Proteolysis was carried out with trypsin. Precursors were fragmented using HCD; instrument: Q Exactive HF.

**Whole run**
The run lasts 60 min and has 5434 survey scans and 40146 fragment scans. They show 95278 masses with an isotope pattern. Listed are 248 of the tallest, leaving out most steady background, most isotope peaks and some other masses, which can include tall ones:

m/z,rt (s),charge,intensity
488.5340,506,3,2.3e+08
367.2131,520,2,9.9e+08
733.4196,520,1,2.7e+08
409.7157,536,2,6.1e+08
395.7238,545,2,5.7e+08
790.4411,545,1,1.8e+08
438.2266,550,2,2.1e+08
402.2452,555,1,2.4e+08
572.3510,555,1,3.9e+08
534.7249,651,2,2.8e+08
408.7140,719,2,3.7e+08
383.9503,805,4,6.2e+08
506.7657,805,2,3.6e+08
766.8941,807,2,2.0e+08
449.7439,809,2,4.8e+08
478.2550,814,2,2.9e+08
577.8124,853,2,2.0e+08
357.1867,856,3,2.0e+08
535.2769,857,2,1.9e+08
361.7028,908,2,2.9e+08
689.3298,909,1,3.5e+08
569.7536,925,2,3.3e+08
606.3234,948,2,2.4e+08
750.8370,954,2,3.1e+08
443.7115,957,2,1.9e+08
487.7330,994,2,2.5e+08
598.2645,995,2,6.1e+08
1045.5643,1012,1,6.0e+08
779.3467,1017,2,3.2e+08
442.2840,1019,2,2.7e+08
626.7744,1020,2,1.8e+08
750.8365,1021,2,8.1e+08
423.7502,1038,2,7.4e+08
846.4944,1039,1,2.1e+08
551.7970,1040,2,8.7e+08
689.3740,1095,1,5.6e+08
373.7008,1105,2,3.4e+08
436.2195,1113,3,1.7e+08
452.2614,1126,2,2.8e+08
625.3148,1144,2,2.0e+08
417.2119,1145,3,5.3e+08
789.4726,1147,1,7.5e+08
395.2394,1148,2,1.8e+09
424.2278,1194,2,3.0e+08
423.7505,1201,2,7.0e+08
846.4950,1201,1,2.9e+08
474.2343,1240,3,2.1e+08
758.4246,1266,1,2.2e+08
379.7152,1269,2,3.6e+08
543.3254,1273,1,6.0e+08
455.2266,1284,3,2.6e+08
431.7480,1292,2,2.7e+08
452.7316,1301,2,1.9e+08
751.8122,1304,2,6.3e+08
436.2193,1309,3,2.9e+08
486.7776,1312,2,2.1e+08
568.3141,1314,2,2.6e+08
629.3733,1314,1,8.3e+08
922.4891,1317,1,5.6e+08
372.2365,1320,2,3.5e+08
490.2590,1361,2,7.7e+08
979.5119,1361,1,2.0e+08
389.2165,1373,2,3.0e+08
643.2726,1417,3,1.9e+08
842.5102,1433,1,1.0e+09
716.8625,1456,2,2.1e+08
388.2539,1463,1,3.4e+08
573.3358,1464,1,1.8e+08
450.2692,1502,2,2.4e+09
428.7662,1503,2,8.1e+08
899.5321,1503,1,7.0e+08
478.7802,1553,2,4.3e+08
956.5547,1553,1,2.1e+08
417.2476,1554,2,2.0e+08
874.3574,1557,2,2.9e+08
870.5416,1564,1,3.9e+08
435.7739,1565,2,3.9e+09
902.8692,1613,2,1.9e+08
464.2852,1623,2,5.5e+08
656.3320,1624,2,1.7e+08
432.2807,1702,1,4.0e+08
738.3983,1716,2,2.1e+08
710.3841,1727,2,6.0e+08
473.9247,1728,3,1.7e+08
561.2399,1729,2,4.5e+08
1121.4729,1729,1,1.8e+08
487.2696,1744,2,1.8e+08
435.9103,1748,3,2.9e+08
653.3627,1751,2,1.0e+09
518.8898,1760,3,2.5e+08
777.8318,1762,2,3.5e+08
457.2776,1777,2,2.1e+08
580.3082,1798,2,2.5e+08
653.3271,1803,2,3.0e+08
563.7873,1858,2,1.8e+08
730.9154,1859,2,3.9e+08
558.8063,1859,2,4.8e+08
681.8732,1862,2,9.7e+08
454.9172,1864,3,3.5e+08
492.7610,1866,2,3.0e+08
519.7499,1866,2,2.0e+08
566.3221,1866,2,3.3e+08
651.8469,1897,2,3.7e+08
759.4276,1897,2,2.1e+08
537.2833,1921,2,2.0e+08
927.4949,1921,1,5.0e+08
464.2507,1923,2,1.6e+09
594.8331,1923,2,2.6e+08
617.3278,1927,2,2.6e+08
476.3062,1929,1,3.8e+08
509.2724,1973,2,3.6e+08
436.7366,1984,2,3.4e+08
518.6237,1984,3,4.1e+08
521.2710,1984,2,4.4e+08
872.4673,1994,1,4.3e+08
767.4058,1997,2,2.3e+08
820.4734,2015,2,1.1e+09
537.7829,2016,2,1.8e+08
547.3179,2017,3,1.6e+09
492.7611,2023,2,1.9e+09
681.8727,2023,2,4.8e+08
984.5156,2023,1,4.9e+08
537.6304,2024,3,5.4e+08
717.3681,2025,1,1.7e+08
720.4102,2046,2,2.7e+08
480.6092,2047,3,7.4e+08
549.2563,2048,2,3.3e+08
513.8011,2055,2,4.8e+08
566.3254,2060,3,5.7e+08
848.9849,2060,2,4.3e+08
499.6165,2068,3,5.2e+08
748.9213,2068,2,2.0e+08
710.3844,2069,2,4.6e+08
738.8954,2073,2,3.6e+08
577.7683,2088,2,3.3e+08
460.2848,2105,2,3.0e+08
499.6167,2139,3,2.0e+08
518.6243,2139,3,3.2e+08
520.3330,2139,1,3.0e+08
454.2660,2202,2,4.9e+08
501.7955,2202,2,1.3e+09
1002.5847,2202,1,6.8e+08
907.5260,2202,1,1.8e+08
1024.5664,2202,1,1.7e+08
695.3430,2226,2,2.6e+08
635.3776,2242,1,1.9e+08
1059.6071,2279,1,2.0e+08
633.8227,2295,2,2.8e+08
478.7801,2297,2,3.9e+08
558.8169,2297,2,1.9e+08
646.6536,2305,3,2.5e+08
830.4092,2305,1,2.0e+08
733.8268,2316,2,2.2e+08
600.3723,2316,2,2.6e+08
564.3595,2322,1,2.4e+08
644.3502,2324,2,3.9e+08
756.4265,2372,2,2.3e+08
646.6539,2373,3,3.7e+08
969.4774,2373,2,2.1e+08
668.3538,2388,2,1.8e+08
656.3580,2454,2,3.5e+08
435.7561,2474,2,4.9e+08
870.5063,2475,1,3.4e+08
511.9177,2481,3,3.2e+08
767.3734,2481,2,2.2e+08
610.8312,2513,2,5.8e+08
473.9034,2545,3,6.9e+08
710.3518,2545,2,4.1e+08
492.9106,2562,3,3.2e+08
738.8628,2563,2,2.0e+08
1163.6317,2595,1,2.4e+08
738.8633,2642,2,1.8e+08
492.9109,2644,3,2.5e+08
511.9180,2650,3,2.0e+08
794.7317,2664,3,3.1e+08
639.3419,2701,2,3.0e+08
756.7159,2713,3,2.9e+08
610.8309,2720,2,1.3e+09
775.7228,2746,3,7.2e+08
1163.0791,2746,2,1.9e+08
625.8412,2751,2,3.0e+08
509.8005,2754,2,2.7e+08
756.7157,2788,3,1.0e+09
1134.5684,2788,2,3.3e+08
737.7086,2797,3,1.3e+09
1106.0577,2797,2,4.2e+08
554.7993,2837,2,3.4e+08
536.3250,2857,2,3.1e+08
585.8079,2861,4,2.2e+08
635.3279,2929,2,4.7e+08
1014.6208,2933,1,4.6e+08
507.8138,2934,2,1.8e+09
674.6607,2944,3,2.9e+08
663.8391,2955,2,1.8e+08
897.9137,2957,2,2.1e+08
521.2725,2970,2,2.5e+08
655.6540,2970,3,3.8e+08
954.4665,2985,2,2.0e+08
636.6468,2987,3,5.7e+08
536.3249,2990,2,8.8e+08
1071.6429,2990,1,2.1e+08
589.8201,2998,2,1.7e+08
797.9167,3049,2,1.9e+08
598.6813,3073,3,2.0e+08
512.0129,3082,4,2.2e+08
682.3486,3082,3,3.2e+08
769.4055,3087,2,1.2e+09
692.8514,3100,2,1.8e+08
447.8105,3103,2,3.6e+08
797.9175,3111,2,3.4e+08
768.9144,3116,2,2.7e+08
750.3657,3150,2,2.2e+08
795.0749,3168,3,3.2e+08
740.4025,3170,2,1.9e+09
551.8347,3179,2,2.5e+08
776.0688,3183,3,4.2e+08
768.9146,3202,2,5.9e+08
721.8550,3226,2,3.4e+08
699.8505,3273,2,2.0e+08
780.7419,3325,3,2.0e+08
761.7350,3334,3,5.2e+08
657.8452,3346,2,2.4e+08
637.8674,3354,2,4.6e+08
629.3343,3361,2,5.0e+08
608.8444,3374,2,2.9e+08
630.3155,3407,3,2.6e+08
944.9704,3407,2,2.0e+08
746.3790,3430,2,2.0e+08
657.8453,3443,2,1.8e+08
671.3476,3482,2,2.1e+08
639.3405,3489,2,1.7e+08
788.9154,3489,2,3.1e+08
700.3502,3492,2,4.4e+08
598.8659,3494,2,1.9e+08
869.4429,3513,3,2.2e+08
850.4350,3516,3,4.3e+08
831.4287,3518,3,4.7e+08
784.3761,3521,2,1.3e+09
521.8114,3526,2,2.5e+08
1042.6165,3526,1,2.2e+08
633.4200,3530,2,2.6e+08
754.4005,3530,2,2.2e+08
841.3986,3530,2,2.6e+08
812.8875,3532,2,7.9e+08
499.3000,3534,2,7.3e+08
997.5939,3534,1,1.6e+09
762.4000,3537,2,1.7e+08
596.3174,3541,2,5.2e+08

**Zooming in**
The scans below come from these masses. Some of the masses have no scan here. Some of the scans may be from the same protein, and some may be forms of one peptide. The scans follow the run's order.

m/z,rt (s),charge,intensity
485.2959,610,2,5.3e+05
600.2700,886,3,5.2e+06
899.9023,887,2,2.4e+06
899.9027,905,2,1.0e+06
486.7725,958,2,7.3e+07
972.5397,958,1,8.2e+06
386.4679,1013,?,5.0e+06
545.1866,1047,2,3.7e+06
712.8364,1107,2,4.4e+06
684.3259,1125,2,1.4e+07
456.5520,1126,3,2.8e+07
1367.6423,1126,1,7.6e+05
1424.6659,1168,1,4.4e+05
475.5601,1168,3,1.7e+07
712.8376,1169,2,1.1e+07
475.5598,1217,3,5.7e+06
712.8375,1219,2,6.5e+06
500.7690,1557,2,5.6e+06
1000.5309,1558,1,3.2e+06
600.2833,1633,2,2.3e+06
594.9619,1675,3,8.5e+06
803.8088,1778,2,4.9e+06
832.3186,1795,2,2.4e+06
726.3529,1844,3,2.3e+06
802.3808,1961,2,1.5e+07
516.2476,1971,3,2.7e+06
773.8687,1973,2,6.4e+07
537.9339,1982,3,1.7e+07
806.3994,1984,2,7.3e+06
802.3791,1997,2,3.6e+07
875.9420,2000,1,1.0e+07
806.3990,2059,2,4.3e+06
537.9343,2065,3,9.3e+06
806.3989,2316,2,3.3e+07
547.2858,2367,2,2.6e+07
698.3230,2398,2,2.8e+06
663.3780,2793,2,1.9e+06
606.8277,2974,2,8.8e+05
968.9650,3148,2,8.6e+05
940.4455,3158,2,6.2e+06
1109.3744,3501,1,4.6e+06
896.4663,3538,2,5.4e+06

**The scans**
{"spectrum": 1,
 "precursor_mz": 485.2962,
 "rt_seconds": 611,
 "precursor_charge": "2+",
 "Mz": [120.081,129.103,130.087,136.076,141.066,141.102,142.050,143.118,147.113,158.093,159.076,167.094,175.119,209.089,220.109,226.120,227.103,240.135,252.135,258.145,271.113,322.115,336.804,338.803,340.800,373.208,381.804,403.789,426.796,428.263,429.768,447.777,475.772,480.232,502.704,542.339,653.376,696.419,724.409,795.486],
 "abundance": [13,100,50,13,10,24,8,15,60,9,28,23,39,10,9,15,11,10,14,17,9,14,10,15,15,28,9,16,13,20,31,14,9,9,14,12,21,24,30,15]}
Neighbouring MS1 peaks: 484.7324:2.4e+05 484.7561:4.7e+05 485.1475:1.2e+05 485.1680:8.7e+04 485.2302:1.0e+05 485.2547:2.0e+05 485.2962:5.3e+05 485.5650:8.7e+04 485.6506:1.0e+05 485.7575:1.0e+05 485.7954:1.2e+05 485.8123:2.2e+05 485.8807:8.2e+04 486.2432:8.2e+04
Candidate: [Carbamidomethyl]-RLTPQAVK
Probability correct: 60%
Annotated peaks: 147.113 y1, 542.339 y5, 428.263 b3, 653.376 b5, 724.409 b6, 129.103 y1-H2O, 130.087 y1-NH3, 696.419 a6

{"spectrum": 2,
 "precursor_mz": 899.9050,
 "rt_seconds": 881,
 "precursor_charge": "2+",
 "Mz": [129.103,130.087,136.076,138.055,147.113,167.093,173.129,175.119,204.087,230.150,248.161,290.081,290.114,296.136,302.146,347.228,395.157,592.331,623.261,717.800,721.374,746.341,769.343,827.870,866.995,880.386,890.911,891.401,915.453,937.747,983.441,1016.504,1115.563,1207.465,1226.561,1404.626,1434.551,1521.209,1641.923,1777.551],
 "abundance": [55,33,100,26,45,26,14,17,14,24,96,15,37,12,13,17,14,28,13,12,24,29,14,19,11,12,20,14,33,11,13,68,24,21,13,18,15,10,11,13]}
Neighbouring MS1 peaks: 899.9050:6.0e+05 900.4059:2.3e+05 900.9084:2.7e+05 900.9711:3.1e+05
Candidate: GSYSC[Carbamidomethyl]EVTH[Carbamidomethyl]EGSTVTK
Probability correct: 75%
Annotated peaks: 147.113 y1, 248.161 y2, 347.228 y3, 592.331 y6, 721.374 y7, 915.453 y8, 1016.504 y9, 1115.563 y10, 1404.626 y12, 746.341 y13^2, 827.870 y14^2, 395.157 b4, 1207.465 b10, 129.103 y1-H2O, 130.087 y1-NH3, 230.150 y2-H2O, 290.114 b3-H2O, 1434.551 b13-H2O, 290.081 C[Carbamidomethyl]E internal, 296.136 TH[Carbamidomethyl] internal, 136.076 Imm-Y

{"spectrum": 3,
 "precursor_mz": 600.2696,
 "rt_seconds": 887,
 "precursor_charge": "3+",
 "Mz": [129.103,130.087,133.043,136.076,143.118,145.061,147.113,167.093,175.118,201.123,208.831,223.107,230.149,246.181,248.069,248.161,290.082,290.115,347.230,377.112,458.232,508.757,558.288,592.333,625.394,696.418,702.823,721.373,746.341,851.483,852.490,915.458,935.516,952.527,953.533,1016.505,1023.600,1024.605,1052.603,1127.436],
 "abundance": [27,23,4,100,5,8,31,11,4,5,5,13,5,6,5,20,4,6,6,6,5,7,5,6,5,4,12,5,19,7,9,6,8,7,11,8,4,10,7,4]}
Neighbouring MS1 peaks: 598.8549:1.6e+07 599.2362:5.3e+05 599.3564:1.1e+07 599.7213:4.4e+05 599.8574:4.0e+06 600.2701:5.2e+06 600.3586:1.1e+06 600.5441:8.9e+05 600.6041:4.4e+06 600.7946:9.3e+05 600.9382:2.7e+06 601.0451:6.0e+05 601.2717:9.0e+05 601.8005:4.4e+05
Candidate: GSYSC[Carbamidomethyl]EVTH[Carbamidomethyl]EGSTVTK
Probability correct: 90%
Annotated peaks: 147.113 y1, 248.161 y2, 347.230 y3, 592.333 y6, 721.373 y7, 915.458 y8, 458.232 y8^2, 1016.505 y9, 508.757 y9^2, 558.288 y10^2, 702.823 y12^2, 746.341 y13^2, 145.061 b2, 129.103 y1-H2O, 130.087 y1-NH3, 230.149 y2-H2O, 290.115 b3-H2O, 201.123 VT internal, 248.069 SC[Carbamidomethyl] internal, 290.082 C[Carbamidomethyl]E internal, 377.112 SC[Carbamidomethyl]E internal, 133.043 Imm-C(cam), 136.076 Imm-Y

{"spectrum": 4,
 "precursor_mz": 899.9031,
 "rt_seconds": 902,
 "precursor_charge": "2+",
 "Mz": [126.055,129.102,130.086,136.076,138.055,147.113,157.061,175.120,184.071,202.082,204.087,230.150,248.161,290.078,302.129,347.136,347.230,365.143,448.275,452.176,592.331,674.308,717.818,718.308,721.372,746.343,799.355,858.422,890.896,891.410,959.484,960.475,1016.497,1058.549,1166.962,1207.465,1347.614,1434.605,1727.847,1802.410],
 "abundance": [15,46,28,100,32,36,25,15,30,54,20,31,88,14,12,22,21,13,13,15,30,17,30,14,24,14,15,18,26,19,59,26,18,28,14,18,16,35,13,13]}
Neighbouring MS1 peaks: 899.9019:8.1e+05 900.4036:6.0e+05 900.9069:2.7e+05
The same neutral mass as scan 3, at another charge and at about the same time. A modification may sit on another residue here, which would move the fragments between the two sites. The peaks in common include scan 3's y1, y2, y3, y6 and y7.
Candidate: [Carbamidomethyl]-GSYSC[Carbamidomethyl]EVTHEGSTVTK
Probability correct: 70%
Annotated peaks: 147.113 y1, 248.161 y2, 347.230 y3, 448.275 y4, 592.331 y6, 721.372 y7, 858.422 y8, 959.484 y9, 1058.549 y10, 1347.614 y12, 674.308 y12^2, 717.818 y13^2, 799.355 y14^2, 202.082 b2, 365.143 b3, 452.176 b4, 1207.465 b10, 129.102 y1-H2O, 130.086 y1-NH3, 230.150 y2-H2O, 184.071 b2-H2O, 347.136 b3-H2O, 890.896 precursor-H2O^2, 290.078 C[Carbamidomethyl]E internal, 136.076 Imm-Y

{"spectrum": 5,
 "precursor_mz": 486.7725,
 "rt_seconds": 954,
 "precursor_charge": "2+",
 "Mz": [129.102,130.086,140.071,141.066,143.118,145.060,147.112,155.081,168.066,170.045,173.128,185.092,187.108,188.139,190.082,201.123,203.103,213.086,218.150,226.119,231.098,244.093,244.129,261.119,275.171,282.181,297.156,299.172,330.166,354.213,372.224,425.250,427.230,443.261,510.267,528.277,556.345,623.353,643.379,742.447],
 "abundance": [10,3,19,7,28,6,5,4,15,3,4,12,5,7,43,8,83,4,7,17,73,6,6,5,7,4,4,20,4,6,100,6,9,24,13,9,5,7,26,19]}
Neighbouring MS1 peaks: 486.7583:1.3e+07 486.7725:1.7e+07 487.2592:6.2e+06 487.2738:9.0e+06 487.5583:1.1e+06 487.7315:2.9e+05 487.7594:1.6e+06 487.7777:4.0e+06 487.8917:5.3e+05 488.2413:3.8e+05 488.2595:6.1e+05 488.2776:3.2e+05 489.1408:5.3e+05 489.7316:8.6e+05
Candidate: TEVSIAPGAK
Probability correct: 99%
Annotated peaks: 147.112 y1, 218.150 y2, 275.171 y3, 372.224 y4, 443.261 y5, 556.345 y6, 643.379 y7, 742.447 y8, 231.098 b2, 330.166 b3, 129.102 y1-H2O, 130.086 y1-NH3, 201.123 y2-NH3, 354.213 y4-H2O, 213.086 b2-H2O, 203.103 a2, 155.081 PG internal, 187.108 VS internal, 226.119 APG internal, 282.181 IAP internal, 297.156 APGA internal

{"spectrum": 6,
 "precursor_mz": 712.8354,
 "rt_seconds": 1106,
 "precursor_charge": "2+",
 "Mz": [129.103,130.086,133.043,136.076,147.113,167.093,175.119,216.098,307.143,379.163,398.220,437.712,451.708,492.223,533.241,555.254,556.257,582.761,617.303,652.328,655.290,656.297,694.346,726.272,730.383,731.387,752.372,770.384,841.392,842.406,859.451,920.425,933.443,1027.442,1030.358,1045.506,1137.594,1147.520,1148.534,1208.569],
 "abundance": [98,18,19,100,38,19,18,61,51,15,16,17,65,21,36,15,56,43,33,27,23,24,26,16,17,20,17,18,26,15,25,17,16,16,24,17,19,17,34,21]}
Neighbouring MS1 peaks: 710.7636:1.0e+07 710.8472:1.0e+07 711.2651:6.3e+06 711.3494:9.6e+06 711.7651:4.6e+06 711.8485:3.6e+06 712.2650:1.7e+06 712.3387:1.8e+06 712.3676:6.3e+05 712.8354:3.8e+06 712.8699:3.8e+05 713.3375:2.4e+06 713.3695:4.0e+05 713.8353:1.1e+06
Candidate: IFHE[Carbamidomethyl]SVYGQC[Carbamidomethyl]K
Probability correct: 75%
Annotated peaks: 147.113 y1, 307.143 y2, 492.223 y4, 655.290 y5, 841.392 y7, 1027.442 y8, 582.761 y9^2, 656.297 y10^2, 398.220 b3, 770.384 b6, 933.443 b7, 129.103 y1-H2O, 130.086 y1-NH3, 752.372 b6-H2O, 133.043 Imm-C(cam), 136.076 Imm-Y

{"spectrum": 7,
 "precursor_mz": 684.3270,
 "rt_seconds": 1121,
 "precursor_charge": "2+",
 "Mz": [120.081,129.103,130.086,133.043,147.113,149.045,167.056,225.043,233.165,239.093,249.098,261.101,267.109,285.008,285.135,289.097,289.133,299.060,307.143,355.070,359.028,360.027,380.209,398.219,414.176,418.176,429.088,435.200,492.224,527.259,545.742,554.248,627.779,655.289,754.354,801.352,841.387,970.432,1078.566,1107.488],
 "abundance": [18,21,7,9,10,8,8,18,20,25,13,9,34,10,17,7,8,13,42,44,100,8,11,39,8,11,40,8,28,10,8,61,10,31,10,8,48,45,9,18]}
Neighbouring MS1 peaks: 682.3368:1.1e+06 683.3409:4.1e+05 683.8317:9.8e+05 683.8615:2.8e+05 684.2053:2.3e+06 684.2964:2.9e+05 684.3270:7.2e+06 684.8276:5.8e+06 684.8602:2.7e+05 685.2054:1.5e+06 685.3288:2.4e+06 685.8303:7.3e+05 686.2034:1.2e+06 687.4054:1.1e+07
Candidate: IFHESVYGQC[Carbamidomethyl]K
Probability correct: 99%
Annotated peaks: 147.113 y1, 307.143 y2, 435.200 y3, 492.224 y4, 655.289 y5, 754.354 y6, 841.387 y7, 970.432 y8, 1107.488 y9, 554.248 y9^2, 627.779 y10^2, 398.219 b3, 527.259 b4, 129.103 y1-H2O, 130.086 y1-NH3, 289.133 y2-H2O, 418.176 y3-NH3, 380.209 b3-H2O, 233.165 a2, 249.098 HE-H2O internal, 261.101 QC[Carbamidomethyl]-CO internal, 267.109 HE internal, 285.135 FH internal, 289.097 QC[Carbamidomethyl] internal, 414.176 FHE internal, 120.081 Imm-F, 133.043 Imm-C(cam)

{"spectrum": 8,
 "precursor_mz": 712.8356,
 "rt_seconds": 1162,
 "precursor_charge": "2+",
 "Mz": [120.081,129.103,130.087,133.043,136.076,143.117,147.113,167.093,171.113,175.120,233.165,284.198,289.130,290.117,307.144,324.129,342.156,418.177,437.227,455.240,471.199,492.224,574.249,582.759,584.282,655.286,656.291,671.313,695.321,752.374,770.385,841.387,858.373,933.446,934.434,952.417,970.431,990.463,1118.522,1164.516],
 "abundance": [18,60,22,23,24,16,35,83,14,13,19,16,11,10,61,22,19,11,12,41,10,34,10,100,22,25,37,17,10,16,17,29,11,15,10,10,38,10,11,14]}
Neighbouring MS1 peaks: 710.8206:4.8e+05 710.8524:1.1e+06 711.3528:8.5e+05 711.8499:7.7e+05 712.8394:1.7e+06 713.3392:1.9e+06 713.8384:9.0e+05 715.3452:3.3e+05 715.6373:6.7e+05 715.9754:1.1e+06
Relative to scan 7, the neutral mass is about 57.02 Da heavier. Recurring here: scan 7's y1, y2, y4, y5, y7 and y8. Shifted by that mass, divided by the ion's charge: scan 7's b3 to 455.240, b4 to 584.282, y9 to 1164.516, y9^2 to 582.759, y10^2 to 656.291.
Candidate: IFH[Carbamidomethyl]ESVYGQC[Carbamidomethyl]K
Probability correct: 90%
Annotated peaks: 147.113 y1, 307.144 y2, 492.224 y4, 655.286 y5, 841.387 y7, 970.431 y8, 1164.516 y9, 582.759 y9^2, 656.291 y10^2, 455.240 b3, 584.282 b4, 671.313 b5, 770.385 b6, 933.446 b7, 990.463 b8, 1118.522 b9, 129.103 y1-H2O, 130.087 y1-NH3, 290.117 y2-NH3, 418.177 y3-NH3, 952.417 y8-H2O, 574.249 y9-NH3^2, 437.227 b3-H2O, 752.374 b6-H2O, 233.165 a2, 324.129 H[Carbamidomethyl]E internal, 342.156 FH[Carbamidomethyl] internal, 471.199 FH[Carbamidomethyl]E internal, 120.081 Imm-F, 133.043 Imm-C(cam), 136.076 Imm-Y

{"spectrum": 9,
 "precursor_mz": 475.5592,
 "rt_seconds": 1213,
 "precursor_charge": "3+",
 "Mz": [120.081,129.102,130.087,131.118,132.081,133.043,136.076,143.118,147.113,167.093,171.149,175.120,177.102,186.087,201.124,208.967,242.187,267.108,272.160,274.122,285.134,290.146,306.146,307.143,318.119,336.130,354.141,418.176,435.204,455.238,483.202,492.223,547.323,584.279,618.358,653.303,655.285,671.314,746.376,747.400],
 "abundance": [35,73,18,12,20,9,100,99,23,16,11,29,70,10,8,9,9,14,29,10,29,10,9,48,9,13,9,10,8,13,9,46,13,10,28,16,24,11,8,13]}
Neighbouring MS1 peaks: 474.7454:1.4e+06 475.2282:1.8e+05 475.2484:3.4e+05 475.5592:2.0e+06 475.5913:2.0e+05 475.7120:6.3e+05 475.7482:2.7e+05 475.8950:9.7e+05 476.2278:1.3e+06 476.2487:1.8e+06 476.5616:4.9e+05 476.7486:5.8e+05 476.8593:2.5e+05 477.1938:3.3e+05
Same neutral mass as scan 8, in a different charge state. A modification may sit on another residue here, which would move the fragments between the two sites. Recurring here: that scan's b3, b4, b5, y1, y2, y4 and y5.
Candidate: [Carbamidomethyl]-IFHESVYGQC[Carbamidomethyl]K
Probability correct: 50%
Also possible: IFH[Carbamidomethyl]ESVYGQC[Carbamidomethyl]K - 20%
Localization is not certain.
Annotated peaks (first sequence): 147.113 y1, 307.143 y2, 435.204 y3, 492.223 y4, 655.285 y5, 455.238 b3, 584.279 b4, 671.314 b5, 129.102 y1-H2O, 130.087 y1-NH3, 418.176 y3-NH3, 653.303 b5-H2O, 143.118 a1, 186.087 GQ internal, 267.108 HE internal, 285.134 FH internal, 336.130 HES-H2O internal, 354.141 HES internal, 120.081 Imm-F, 133.043 Imm-C(cam), 136.076 Imm-Y

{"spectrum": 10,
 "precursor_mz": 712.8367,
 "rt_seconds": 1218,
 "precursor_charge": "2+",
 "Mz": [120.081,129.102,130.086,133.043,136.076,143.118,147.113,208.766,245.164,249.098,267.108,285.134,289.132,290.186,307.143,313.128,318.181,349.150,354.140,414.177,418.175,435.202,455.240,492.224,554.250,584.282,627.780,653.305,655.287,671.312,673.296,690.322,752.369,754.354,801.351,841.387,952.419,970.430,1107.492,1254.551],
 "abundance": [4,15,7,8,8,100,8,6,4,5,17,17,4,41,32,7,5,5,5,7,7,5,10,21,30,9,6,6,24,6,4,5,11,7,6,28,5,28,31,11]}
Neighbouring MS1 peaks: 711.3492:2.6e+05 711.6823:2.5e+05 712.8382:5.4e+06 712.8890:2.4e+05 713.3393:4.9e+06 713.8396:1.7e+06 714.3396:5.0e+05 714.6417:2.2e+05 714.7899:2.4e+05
The same precursor as scan 8. A modification may sit on another residue here, which would move the fragments between the two sites. The peaks in common include that scan's b4, b5, y1, y2, y4, y5, y7 and y8.
Candidate: [Carbamidomethyl]-IFHESVYGQC[Carbamidomethyl]K
Probability correct: 90%
Annotated peaks: 147.113 y1, 307.143 y2, 435.202 y3, 492.224 y4, 655.287 y5, 754.354 y6, 841.387 y7, 970.430 y8, 1107.492 y9, 554.250 y9^2, 1254.551 y10, 627.780 y10^2, 318.181 b2, 455.240 b3, 584.282 b4, 671.312 b5, 129.102 y1-H2O, 130.086 y1-NH3, 289.132 y2-H2O, 418.175 y3-NH3, 952.419 y8-H2O, 653.305 b5-H2O, 752.369 b6-H2O, 143.118 a1, 290.186 a2, 249.098 HE-H2O internal, 267.108 HE internal, 285.134 FH internal, 349.150 YGQ internal, 354.140 HES internal, 414.177 FHE internal, 120.081 Imm-F, 133.043 Imm-C(cam), 136.076 Imm-Y

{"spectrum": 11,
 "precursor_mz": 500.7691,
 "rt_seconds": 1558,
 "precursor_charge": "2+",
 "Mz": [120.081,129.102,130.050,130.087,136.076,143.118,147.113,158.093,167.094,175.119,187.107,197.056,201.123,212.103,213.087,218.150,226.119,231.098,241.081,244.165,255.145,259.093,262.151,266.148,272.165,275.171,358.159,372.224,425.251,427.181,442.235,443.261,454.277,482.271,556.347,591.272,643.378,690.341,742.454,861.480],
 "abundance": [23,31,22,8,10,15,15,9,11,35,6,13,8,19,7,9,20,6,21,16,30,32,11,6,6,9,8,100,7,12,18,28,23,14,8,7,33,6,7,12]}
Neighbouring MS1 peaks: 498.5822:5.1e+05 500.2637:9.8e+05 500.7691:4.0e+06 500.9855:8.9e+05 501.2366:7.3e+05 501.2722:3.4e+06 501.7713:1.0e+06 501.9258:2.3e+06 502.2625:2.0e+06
Compared with scan 5, this peptide measures about 27.99 Da heavier. The peaks in common include that scan's y1, y2, y3, y4, y5, y6 and y7. Moved by the same mass: scan 5's b2 to 259.093, b3 to 358.159.
Candidate: [Formyl]-TEVSIAPGAK
Probability correct: 90%
Annotated peaks: 147.113 y1, 218.150 y2, 275.171 y3, 372.224 y4, 443.261 y5, 556.347 y6, 643.378 y7, 130.050 b1, 259.093 b2, 358.159 b3, 129.102 y1-H2O, 130.087 y1-NH3, 201.123 y2-NH3, 241.081 b2-H2O, 427.181 b4-H2O, 231.098 a2, 187.107 VS internal, 226.119 APG internal

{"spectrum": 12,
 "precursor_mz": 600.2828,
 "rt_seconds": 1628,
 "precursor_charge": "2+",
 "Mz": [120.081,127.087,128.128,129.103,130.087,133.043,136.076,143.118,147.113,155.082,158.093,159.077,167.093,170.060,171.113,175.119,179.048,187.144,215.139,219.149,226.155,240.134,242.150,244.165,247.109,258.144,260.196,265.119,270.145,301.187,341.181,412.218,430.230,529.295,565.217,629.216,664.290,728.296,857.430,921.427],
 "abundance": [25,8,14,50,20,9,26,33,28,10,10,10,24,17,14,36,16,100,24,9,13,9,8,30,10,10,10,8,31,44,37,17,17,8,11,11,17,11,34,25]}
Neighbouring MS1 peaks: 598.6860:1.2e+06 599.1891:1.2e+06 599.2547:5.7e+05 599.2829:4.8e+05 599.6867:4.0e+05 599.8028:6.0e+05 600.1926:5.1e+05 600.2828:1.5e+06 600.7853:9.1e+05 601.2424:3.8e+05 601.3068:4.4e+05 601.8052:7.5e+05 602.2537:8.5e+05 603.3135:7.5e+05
Candidate: TLGSIVM[Oxidation]M[Oxidation]C[Carbamidomethyl]R
Probability correct: 90%
Annotated peaks: 175.119 y1, 629.216 y4, 728.296 y5, 215.139 b2, 158.093 y1-NH3, 664.290 y5-CH4SO, 921.427 y8-CH4SO, 341.181 b4-H2O, 187.144 a2, 244.165 a3, 240.134 LGS-H2O internal, 258.144 LGS internal, 133.043 Imm-C(cam)

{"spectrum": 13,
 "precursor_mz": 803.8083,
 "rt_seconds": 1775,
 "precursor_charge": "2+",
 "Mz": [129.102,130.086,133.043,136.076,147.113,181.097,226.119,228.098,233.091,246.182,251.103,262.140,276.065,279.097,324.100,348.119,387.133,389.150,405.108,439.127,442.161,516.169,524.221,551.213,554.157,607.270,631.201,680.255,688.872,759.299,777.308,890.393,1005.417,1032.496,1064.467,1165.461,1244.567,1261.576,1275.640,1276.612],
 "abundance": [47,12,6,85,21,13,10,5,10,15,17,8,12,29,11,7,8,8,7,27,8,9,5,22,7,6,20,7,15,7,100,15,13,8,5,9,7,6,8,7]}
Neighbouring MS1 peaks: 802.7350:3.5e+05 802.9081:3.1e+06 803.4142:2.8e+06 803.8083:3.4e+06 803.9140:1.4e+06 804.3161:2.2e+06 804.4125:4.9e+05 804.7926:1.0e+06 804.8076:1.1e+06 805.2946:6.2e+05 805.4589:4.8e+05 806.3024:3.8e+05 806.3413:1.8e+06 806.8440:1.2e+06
Candidate: YDYC[Carbamidomethyl]DIPEC[Carbamidomethyl]EDK
Probability correct: 99%
Annotated peaks: 147.113 y1, 262.140 y2, 551.213 y4, 680.255 y5, 777.308 y6, 890.393 y7, 1005.417 y8, 279.097 b2, 442.161 b3, 129.102 y1-H2O, 130.086 y1-NH3, 759.299 y6-H2O, 251.103 a2, 276.065 C[Carbamidomethyl]D internal, 324.100 YC[Carbamidomethyl] internal, 387.133 PEC[Carbamidomethyl] internal, 389.150 C[Carbamidomethyl]DI internal, 405.108 C[Carbamidomethyl]ED internal, 439.127 DYC[Carbamidomethyl] internal, 554.157 DYC[Carbamidomethyl]D internal, 631.201 PEC[Carbamidomethyl]ED internal, 133.043 Imm-C(cam), 136.076 Imm-Y

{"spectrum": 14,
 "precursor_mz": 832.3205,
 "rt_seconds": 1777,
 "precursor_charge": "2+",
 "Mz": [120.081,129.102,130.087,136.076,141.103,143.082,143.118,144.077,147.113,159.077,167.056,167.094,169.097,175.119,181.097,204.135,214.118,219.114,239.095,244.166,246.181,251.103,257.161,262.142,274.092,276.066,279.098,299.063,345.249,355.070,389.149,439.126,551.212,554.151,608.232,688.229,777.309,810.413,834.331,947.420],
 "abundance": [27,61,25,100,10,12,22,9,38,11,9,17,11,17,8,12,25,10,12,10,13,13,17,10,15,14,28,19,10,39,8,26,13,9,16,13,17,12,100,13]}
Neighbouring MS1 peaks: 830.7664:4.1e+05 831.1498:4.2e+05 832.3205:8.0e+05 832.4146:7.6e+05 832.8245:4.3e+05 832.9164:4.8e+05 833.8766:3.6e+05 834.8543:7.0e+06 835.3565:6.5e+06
Candidate: YDYC[Carbamidomethyl]DIPE[Carbamidomethyl]C[Carbamidomethyl]EDK
Probability correct: 40%
Also possible: YDYC[Carbamidomethyl]DIPEC[Carbamidomethyl]E[Carbamidomethyl]DK - 30%
Localization is not certain.
Annotated peaks (first sequence): 147.113 y1, 262.142 y2, 551.212 y4, 834.331 y6, 947.420 y7, 279.098 b2, 129.102 y1-H2O, 130.087 y1-NH3, 251.103 a2, 389.149 C[Carbamidomethyl]DI internal, 439.126 DYC[Carbamidomethyl] internal, 688.229 PE[Carbamidomethyl]C[Carbamidomethyl]ED internal, 136.076 Imm-Y

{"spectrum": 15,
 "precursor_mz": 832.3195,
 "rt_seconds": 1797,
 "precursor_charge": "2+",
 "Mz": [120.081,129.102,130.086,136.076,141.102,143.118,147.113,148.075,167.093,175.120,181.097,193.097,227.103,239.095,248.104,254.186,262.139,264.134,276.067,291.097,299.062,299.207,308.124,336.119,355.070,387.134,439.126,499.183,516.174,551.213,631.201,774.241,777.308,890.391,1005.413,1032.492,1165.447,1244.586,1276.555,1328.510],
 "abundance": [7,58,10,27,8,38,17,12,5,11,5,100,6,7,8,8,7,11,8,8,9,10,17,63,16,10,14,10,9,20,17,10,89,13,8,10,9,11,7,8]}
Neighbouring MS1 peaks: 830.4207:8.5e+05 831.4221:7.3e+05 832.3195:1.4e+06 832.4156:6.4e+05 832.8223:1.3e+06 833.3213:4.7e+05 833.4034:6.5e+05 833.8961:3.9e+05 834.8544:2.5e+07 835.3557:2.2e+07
Candidate: [Carbamidomethyl]-YDYC[Carbamidomethyl]DIPEC[Carbamidomethyl]EDK
Probability correct: 45%
Also possible: YD[Carbamidomethyl]YC[Carbamidomethyl]DIPEC[Carbamidomethyl]EDK - 25%
Localization is not certain.
Annotated peaks (first sequence): 147.113 y1, 262.139 y2, 551.213 y4, 777.308 y6, 890.391 y7, 1005.413 y8, 1165.447 y9, 1328.510 y10, 336.119 b2, 499.183 b3, 774.241 b5, 129.102 y1-H2O, 130.086 y1-NH3, 193.097 a1, 308.124 a2, 227.103 PE internal, 276.067 C[Carbamidomethyl]D internal, 387.134 PEC[Carbamidomethyl] internal, 439.126 DYC[Carbamidomethyl] internal, 516.174 PEC[Carbamidomethyl]E internal, 631.201 PEC[Carbamidomethyl]ED internal, 136.076 Imm-Y

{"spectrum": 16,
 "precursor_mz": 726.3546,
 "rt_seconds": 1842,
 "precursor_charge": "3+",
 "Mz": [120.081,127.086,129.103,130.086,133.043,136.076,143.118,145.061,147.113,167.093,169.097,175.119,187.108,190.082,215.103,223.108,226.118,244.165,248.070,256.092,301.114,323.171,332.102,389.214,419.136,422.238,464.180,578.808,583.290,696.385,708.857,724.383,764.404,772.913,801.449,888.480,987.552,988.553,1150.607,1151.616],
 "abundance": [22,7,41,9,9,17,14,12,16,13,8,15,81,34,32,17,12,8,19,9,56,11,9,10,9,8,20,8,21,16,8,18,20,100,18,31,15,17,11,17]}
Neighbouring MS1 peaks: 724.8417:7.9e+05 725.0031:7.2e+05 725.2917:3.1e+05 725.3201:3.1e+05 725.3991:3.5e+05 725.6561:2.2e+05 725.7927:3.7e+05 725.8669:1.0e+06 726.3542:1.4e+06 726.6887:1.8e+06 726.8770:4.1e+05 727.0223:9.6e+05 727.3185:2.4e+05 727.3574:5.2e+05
Candidate: DVSC[Carbamidomethyl]GNPPQVENAIIH[Carbamidomethyl]NQK
Probability correct: 40%
Annotated peaks: 147.113 y1, 389.214 y3, 583.290 y4, 696.385 y5, 724.383 y12^2, 772.913 y13^2, 215.103 b2, 129.103 y1-H2O, 130.086 y1-NH3, 764.404 y13-NH3^2, 187.108 a2, 323.171 PPQ internal, 332.102 C[Carbamidomethyl]GN internal, 419.136 SC[Carbamidomethyl]GN internal, 422.238 PPQV internal, 133.043 Imm-C(cam)

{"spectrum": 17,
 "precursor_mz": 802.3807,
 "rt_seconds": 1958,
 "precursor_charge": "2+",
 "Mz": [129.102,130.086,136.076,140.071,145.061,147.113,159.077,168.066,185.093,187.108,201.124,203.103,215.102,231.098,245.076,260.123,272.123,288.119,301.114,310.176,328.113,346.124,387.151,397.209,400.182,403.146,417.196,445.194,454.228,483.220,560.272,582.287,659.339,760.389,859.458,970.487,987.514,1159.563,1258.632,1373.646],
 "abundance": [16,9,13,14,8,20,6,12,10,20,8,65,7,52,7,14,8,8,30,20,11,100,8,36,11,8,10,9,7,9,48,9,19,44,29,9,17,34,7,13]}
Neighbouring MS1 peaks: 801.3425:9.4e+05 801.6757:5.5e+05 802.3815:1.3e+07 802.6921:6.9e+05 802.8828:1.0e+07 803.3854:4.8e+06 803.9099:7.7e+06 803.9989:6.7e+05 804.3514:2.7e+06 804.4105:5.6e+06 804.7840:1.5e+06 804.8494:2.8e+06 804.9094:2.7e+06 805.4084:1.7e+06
Candidate: TEDVD[Carbamidomethyl]QVTVYSYK
Probability correct: 90%
Annotated peaks: 147.113 y1, 310.176 y2, 397.209 y3, 560.272 y4, 659.339 y5, 760.389 y6, 859.458 y7, 987.514 y8, 1159.563 y9, 1258.632 y10, 1373.646 y11, 231.098 b2, 346.124 b3, 445.194 b4, 129.102 y1-H2O, 130.086 y1-NH3, 970.487 y8-NH3, 328.113 b3-H2O, 203.103 a2, 417.196 a4, 187.108 DV-CO internal, 201.124 VT internal, 215.102 DV internal, 245.076 ED internal, 272.123 VD[Carbamidomethyl] internal, 301.114 D[Carbamidomethyl]Q internal, 387.151 DVD[Carbamidomethyl] internal, 400.182 VD[Carbamidomethyl]Q internal, 136.076 Imm-Y

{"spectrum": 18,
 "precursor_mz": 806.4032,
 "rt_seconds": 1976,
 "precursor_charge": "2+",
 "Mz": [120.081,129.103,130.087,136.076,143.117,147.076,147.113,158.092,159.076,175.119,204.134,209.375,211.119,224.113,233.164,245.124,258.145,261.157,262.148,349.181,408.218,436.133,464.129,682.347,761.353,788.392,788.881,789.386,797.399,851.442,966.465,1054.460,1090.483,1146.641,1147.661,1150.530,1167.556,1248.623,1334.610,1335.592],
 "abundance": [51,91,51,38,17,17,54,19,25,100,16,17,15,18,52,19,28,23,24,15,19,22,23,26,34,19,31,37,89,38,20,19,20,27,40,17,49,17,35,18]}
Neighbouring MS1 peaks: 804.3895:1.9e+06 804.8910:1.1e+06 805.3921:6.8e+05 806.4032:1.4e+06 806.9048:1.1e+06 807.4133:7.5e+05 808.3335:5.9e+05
Candidate: FLGD[Carbamidomethyl]RDFNQLSSR
Probability correct: 65%
Annotated peaks: 175.119 y1, 262.148 y2, 349.181 y3, 851.442 y7, 966.465 y8, 261.157 b2, 761.353 b6, 1150.530 b9, 158.092 y1-NH3, 245.124 y2-NH3, 1334.610 y11-NH3, 233.164 a2, 797.399 precursor-H2O^2, 120.081 Imm-F

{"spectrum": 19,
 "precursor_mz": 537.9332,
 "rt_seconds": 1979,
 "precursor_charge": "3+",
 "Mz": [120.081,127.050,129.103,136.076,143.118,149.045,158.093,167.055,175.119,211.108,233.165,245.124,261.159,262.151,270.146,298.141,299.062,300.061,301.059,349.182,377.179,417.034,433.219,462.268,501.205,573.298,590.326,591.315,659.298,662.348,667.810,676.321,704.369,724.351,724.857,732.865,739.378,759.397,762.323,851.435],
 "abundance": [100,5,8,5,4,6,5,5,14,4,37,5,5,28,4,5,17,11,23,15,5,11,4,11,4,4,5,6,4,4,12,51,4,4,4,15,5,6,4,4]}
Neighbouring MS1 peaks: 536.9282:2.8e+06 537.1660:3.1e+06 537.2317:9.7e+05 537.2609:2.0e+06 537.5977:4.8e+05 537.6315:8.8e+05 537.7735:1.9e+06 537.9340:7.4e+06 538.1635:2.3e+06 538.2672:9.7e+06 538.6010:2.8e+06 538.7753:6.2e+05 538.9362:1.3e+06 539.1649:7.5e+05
Candidate: FLGD[Carbamidomethyl]RDFNQLSSR
Probability correct: 35%
Also possible: FLGDRD[Carbamidomethyl]FNQLSSR - 35%
Localization is not certain.
Annotated peaks (first sequence): 175.119 y1, 262.151 y2, 349.182 y3, 462.268 y4, 590.326 y5, 704.369 y6, 851.435 y7, 676.321 y11^2, 732.865 y12^2, 261.159 b2, 158.093 y1-NH3, 245.124 y2-NH3, 573.298 y5-NH3, 667.810 y11-NH3^2, 724.351 y12-NH3^2, 233.165 a2, 501.205 GD[Carbamidomethyl]RD internal, 120.081 Imm-F, 724.857 y12-NH3^2 13C

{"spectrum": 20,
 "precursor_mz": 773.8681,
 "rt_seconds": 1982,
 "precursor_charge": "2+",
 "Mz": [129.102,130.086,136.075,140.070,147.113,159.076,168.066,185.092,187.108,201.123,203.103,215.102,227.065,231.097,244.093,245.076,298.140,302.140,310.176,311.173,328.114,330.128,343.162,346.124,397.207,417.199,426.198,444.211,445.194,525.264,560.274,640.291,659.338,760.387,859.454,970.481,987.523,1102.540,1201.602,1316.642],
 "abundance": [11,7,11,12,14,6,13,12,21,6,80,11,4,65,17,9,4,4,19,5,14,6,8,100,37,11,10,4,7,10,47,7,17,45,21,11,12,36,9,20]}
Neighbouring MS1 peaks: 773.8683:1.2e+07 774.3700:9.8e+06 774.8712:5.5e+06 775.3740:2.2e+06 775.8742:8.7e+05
Relative to scan 17, the neutral mass is about 57.03 Da lighter. Shared peaks include that scan's y1, y2, y3, y4, y5, y6, y7 and y8. Shifted by that mass: that scan's y9 to 1102.540, y10 to 1201.602, y11 to 1316.642.
Candidate: TEDVDQVTVYSYK
Probability correct: 99%
Annotated peaks: 147.113 y1, 310.176 y2, 397.207 y3, 560.274 y4, 659.338 y5, 760.387 y6, 859.454 y7, 987.523 y8, 1102.540 y9, 1201.602 y10, 1316.642 y11, 231.097 b2, 346.124 b3, 445.194 b4, 129.102 y1-H2O, 130.086 y1-NH3, 970.481 y8-NH3, 328.114 b3-H2O, 203.103 a2, 417.199 a4, 187.108 DV-CO internal, 201.123 VT internal, 215.102 DV internal, 227.065 ED-H2O internal, 244.093 DQ internal, 245.076 ED internal, 330.128 DVD internal, 343.162 VDQ internal, 444.211 DQVT internal, 136.075 Imm-Y

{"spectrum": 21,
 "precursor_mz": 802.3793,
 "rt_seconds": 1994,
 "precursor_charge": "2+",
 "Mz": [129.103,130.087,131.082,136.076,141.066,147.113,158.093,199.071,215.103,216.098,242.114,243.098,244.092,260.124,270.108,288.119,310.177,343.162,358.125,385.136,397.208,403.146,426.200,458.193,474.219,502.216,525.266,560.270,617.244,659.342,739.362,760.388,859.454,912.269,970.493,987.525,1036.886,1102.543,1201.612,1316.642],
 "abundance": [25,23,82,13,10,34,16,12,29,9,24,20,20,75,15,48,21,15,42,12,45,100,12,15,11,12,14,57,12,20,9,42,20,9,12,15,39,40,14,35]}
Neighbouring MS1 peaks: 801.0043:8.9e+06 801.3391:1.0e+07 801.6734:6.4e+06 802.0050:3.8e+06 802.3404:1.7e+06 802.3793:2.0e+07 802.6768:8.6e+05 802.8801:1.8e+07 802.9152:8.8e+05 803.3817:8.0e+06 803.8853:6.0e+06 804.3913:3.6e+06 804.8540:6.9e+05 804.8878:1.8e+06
Candidate: [Carbamidomethyl]-TEDVDQVTVYSYK
Probability correct: 45%
Also possible: TE[Carbamidomethyl]DVDQVTVYSYK - 25%
Localization is not certain.
Annotated peaks (first sequence): 147.113 y1, 310.177 y2, 397.208 y3, 560.270 y4, 659.342 y5, 760.388 y6, 859.454 y7, 987.525 y8, 1102.543 y9, 1201.612 y10, 1316.642 y11, 288.119 b2, 403.146 b3, 502.216 b4, 617.244 b5, 129.103 y1-H2O, 130.087 y1-NH3, 970.493 y8-NH3, 270.108 b2-H2O, 385.136 b3-H2O, 131.082 a1, 260.124 a2, 474.219 a4, 215.103 DV internal, 216.098 DQ-CO internal, 244.092 DQ internal, 343.162 VDQ internal, 136.076 Imm-Y

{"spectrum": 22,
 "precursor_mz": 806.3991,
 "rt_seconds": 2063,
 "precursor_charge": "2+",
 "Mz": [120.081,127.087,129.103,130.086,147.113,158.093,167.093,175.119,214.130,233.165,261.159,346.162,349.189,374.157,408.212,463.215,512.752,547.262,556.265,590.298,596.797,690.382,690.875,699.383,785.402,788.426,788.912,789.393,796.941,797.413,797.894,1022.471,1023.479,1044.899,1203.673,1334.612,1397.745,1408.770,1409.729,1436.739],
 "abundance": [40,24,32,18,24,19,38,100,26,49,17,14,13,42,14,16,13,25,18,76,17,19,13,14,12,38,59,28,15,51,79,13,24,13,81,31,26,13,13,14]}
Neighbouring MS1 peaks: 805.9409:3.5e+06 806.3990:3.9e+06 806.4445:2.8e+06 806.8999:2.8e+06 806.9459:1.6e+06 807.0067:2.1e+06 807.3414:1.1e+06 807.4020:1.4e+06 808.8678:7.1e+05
Candidate: FLGDRD[Carbamidomethyl]FNQLSSR
Probability correct: 70%
Annotated peaks: 175.119 y1, 349.189 y3, 1023.479 y8, 590.298 y9^2, 261.159 b2, 1022.471 b8, 158.093 y1-NH3, 1334.612 y11-NH3, 233.165 a2, 797.894 precursor-NH3^2, 120.081 Imm-F

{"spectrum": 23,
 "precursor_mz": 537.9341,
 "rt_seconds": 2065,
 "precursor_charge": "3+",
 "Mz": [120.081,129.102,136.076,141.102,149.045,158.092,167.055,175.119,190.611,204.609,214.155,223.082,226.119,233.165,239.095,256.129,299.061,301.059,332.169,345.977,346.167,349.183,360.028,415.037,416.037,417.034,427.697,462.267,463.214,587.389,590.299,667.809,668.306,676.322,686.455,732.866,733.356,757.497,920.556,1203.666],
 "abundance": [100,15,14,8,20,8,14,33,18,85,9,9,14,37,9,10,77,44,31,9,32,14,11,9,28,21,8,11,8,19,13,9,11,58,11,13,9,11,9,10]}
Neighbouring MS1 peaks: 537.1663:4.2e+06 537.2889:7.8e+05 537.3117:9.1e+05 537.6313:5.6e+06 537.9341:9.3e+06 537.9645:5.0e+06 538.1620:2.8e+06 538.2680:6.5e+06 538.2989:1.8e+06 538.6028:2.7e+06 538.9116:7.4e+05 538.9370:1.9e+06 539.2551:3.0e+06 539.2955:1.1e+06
Candidate: FLGDRD[Carbamidomethyl]FNQLSSR
Probability correct: 65%
Annotated peaks: 175.119 y1, 349.183 y3, 462.267 y4, 590.299 y9^2, 676.322 y11^2, 732.866 y12^2, 158.092 y1-NH3, 667.809 y11-NH3^2, 233.165 a2, 120.081 Imm-F, 668.306 y11-NH3^2 13C

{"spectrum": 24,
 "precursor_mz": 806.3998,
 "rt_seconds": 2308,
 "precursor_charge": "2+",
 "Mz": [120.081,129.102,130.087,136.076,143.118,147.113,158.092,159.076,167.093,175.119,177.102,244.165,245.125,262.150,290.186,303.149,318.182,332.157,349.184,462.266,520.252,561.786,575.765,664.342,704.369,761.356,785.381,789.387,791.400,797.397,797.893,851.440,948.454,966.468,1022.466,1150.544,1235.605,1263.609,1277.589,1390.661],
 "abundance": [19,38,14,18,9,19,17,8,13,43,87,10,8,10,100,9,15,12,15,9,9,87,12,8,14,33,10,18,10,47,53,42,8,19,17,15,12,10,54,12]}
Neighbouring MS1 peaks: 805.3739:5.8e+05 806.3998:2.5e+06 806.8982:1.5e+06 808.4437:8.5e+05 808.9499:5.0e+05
Candidate: [Carbamidomethyl]-FLGDRDFNQLSSR
Probability correct: 75%
Annotated peaks: 175.119 y1, 262.150 y2, 349.184 y3, 462.266 y4, 704.369 y6, 851.440 y7, 966.468 y8, 561.786 y9^2, 318.182 b2, 761.356 b6, 1022.466 b8, 1150.544 b9, 575.765 b9^2, 1263.609 b10, 158.092 y1-NH3, 245.125 y2-NH3, 332.157 y3-NH3, 948.454 y8-H2O, 1277.589 y11-NH3, 1390.661 y12-NH3, 177.102 a1, 290.186 a2, 797.397 precursor-H2O^2, 797.893 precursor-NH3^2, 120.081 Imm-F

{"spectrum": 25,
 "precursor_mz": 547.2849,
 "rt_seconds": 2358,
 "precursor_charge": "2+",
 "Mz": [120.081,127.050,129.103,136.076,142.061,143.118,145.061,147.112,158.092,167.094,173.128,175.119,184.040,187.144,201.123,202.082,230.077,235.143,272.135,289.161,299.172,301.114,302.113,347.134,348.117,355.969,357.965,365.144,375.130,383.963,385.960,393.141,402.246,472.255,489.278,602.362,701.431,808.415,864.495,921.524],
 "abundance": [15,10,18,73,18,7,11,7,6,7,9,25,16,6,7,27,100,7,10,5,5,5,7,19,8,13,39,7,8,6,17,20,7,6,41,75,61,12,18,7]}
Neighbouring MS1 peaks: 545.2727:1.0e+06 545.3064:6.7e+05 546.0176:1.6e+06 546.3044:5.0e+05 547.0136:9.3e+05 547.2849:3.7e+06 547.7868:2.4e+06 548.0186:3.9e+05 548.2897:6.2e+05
Candidate: [Carbamidomethyl]-DGYVLSLNR
Probability correct: 50%
Also possible: D[Carbamidomethyl]GYVLSLNR - 40%
Localization is not certain.
Annotated peaks (first sequence): 175.119 y1, 289.161 y2, 402.246 y3, 489.278 y4, 602.362 y5, 701.431 y6, 864.495 y7, 921.524 y8, 230.077 b2, 393.141 b3, 158.092 y1-NH3, 272.135 y2-NH3, 472.255 y4-NH3, 375.130 b3-H2O, 145.061 a1, 202.082 a2, 365.144 a3, 173.128 LS-CO internal, 201.123 LS internal, 136.076 Imm-Y

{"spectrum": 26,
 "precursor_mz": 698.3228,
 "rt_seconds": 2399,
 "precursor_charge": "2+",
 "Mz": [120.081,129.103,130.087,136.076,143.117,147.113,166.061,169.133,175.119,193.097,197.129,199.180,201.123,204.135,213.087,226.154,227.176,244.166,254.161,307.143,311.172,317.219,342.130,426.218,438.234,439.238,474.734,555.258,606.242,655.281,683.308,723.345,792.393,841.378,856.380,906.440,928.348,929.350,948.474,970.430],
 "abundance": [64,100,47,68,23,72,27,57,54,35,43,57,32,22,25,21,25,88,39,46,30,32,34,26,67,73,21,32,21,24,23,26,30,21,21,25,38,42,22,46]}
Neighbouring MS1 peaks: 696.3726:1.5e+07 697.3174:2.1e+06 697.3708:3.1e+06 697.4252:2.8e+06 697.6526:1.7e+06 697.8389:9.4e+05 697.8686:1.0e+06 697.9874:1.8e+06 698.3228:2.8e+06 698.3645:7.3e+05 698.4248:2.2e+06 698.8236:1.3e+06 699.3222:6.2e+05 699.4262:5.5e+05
Compared with scan 7, this peptide measures about 27.99 Da heavier. Shared peaks include scan 7's y1, y2, y5, y7 and y8. Moved by the same mass: scan 7's b3 to 426.218, b4 to 555.258.
Candidate: [Formyl]-IFHESVYGQC[Carbamidomethyl]K
Probability correct: 85%
Annotated peaks: 147.113 y1, 307.143 y2, 655.281 y5, 841.378 y7, 970.430 y8, 426.218 b3, 555.258 b4, 129.103 y1-H2O, 130.087 y1-NH3, 723.345 b6-H2O, 120.081 Imm-F, 136.076 Imm-Y

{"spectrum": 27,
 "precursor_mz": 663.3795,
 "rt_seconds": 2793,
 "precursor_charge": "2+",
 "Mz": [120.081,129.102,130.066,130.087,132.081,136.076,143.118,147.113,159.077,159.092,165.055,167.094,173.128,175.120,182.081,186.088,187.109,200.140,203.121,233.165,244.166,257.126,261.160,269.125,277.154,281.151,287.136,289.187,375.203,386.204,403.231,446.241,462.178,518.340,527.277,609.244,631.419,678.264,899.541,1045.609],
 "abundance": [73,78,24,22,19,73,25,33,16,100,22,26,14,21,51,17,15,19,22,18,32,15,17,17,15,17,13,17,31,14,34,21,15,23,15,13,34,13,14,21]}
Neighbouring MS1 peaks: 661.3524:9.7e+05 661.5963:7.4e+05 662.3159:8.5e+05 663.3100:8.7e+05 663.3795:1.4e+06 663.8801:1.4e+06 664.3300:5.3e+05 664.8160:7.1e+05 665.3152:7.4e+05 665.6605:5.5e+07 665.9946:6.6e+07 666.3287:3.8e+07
Candidate: KLYLIQGTQVY
Probability correct: 85%
Annotated peaks: 182.081 y1, 281.151 y2, 518.340 b4, 631.419 b5, 1045.609 b9, 899.541 b8-H2O, 269.125 QGT-H2O internal, 287.136 QGT internal, 386.204 GTQV internal, 136.076 Imm-Y

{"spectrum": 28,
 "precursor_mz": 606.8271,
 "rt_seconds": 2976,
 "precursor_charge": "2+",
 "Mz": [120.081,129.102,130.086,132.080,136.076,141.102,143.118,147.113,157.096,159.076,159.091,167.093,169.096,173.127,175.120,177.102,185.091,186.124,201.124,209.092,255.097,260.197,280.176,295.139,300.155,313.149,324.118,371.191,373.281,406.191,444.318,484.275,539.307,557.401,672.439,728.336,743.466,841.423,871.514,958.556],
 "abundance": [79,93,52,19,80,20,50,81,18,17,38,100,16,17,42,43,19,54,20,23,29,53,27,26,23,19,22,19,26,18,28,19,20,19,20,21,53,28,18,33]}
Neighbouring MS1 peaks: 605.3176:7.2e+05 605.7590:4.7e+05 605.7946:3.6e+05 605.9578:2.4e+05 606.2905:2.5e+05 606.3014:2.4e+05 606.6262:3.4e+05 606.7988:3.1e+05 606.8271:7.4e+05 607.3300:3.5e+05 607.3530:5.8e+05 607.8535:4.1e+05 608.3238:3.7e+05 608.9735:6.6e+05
Candidate: [Formyl]-EPSQADIALLK
Probability correct: 80%
Annotated peaks: 147.113 y1, 260.197 y2, 373.281 y3, 444.318 y4, 557.401 y5, 743.466 y7, 958.556 y9, 255.097 b2, 129.102 y1-H2O, 130.086 y1-NH3, 324.118 b3-H2O, 295.139 PSQ-H2O internal, 300.155 ADI internal, 313.149 PSQ internal, 371.191 ADIA internal

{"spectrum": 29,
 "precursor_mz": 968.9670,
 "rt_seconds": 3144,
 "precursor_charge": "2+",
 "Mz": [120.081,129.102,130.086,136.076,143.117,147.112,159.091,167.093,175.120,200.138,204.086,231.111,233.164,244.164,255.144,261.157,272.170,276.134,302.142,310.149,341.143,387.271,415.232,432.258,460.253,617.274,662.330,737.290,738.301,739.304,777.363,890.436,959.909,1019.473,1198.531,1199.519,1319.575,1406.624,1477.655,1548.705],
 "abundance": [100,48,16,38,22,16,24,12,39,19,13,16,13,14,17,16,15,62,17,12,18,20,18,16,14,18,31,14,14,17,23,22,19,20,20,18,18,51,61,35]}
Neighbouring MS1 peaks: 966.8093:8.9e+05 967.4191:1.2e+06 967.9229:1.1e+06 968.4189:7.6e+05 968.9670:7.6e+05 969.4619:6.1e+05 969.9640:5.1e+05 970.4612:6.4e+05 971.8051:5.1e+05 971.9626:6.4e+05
Candidate: GAFLAASD[Carbamidomethyl]QELDC[Carbamidomethyl]DVLR
Probability correct: 35%
Annotated peaks: 175.120 y1, 387.271 y3, 662.330 y5, 777.363 y6, 890.436 y7, 1019.473 y8, 1319.575 y10, 1406.624 y11, 1477.655 y12, 1548.705 y13, 276.134 b3, 460.253 b5, 432.258 a5, 233.164 FL-CO internal, 261.157 FL internal, 120.081 Imm-F

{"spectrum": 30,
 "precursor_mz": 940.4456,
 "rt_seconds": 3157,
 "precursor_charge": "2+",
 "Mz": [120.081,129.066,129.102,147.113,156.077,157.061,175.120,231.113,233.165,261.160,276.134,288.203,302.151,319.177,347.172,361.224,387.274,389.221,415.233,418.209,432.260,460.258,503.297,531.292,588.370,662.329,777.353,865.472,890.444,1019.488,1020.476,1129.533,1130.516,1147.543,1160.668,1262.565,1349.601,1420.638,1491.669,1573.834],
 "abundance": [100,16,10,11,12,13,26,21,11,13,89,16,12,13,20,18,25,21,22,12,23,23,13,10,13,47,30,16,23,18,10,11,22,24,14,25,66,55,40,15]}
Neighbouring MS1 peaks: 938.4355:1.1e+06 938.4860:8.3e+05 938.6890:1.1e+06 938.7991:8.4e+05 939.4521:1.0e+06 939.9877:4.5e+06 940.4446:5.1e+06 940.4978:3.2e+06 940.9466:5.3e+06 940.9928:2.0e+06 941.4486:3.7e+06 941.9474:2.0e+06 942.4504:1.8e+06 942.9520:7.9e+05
Candidate: GAFLAASDQELDC[Carbamidomethyl]DVLR
Probability correct: 99%
Annotated peaks: 175.120 y1, 288.203 y2, 387.274 y3, 662.329 y5, 777.353 y6, 890.444 y7, 1019.488 y8, 1147.543 y9, 1262.565 y10, 1349.601 y11, 1420.638 y12, 1491.669 y13, 129.066 b2, 276.134 b3, 389.221 b4, 460.258 b5, 531.292 b6, 1129.533 y9-H2O, 1130.516 y9-NH3, 361.224 a4, 432.260 a5, 503.297 a6, 233.165 FL-CO internal, 261.160 FL internal, 120.081 Imm-F

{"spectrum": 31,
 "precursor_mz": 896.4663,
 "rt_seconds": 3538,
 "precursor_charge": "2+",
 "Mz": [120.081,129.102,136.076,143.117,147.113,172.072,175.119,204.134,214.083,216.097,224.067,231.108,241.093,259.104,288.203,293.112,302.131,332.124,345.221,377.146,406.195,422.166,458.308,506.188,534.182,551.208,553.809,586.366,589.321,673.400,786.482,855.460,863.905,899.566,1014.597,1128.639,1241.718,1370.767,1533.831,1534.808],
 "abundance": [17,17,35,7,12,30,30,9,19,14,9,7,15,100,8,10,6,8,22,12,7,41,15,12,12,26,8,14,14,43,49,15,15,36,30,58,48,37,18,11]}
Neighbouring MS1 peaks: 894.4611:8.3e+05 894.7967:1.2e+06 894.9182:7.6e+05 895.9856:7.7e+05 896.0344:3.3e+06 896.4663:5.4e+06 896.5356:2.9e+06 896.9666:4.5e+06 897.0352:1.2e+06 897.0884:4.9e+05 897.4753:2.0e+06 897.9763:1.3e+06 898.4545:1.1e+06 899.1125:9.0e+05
Candidate: [Carbamidomethyl]-SNYELNDILSQLGIR
Probability correct: 70%
Annotated peaks: 175.119 y1, 288.203 y2, 345.221 y3, 458.308 y4, 586.366 y5, 673.400 y6, 786.482 y7, 899.566 y8, 1014.597 y9, 1128.639 y10, 1241.718 y11, 1370.767 y12, 1533.831 y13, 259.104 b2, 422.166 b3, 551.208 b4, 241.093 b2-H2O, 534.182 b4-NH3, 231.108 a2, 216.097 SQ internal, 293.112 YE internal, 406.195 YEL internal, 136.076 Imm-Y

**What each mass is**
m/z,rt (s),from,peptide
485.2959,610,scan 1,[Carbamidomethyl]-RLTPQAVK (uncertain)
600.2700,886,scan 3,GSYSC[Carbamidomethyl]EVTH[Carbamidomethyl]EGSTVTK
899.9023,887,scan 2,GSYSC[Carbamidomethyl]EVTH[Carbamidomethyl]EGSTVTK (uncertain)
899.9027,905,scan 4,[Carbamidomethyl]-GSYSC[Carbamidomethyl]EVTHEGSTVTK (uncertain)
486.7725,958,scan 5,TEVSIAPGAK
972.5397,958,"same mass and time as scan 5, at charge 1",TEVSIAPGAK
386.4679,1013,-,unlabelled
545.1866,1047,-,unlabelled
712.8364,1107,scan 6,IFHE[Carbamidomethyl]SVYGQC[Carbamidomethyl]K (uncertain)
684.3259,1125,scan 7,IFHESVYGQC[Carbamidomethyl]K
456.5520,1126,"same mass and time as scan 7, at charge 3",IFHESVYGQC[Carbamidomethyl]K
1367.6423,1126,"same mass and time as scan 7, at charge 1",IFHESVYGQC[Carbamidomethyl]K
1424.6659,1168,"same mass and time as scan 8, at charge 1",IFH[Carbamidomethyl]ESVYGQC[Carbamidomethyl]K
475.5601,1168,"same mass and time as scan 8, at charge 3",IFH[Carbamidomethyl]ESVYGQC[Carbamidomethyl]K
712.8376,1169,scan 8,IFH[Carbamidomethyl]ESVYGQC[Carbamidomethyl]K
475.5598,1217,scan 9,[Carbamidomethyl]-IFHESVYGQC[Carbamidomethyl]K (uncertain)
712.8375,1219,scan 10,[Carbamidomethyl]-IFHESVYGQC[Carbamidomethyl]K
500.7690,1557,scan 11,[Formyl]-TEVSIAPGAK
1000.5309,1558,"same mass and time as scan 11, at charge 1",[Formyl]-TEVSIAPGAK
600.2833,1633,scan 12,TLGSIVM[Oxidation]M[Oxidation]C[Carbamidomethyl]R
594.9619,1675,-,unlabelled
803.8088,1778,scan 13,YDYC[Carbamidomethyl]DIPEC[Carbamidomethyl]EDK
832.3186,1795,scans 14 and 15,[Carbamidomethyl]-YDYC[Carbamidomethyl]DIPEC[Carbamidomethyl]EDK (only a guess)
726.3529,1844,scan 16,DVSC[Carbamidomethyl]GNPPQVENAIIH[Carbamidomethyl]NQK (only a guess)
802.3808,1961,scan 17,TEDVD[Carbamidomethyl]QVTVYSYK
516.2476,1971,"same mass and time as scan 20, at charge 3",TEDVDQVTVYSYK
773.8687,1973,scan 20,TEDVDQVTVYSYK
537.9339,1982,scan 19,FLGD[Carbamidomethyl]RDFNQLSSR (only a guess)
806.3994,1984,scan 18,FLGD[Carbamidomethyl]RDFNQLSSR (uncertain)
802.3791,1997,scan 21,[Carbamidomethyl]-TEDVDQVTVYSYK (only a guess)
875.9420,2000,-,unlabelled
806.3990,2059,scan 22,FLGDRD[Carbamidomethyl]FNQLSSR (uncertain)
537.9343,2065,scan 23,FLGDRD[Carbamidomethyl]FNQLSSR (uncertain)
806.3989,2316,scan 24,[Carbamidomethyl]-FLGDRDFNQLSSR (uncertain)
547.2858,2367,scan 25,[Carbamidomethyl]-DGYVLSLNR (site uncertain)
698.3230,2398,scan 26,[Formyl]-IFHESVYGQC[Carbamidomethyl]K
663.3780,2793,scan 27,KLYLIQGTQVY
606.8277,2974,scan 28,[Formyl]-EPSQADIALLK (uncertain)
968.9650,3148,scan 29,GAFLAASD[Carbamidomethyl]QELDC[Carbamidomethyl]DVLR (only a guess)
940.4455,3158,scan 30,GAFLAASDQELDC[Carbamidomethyl]DVLR
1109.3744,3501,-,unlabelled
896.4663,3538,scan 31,[Carbamidomethyl]-SNYELNDILSQLGIR (uncertain)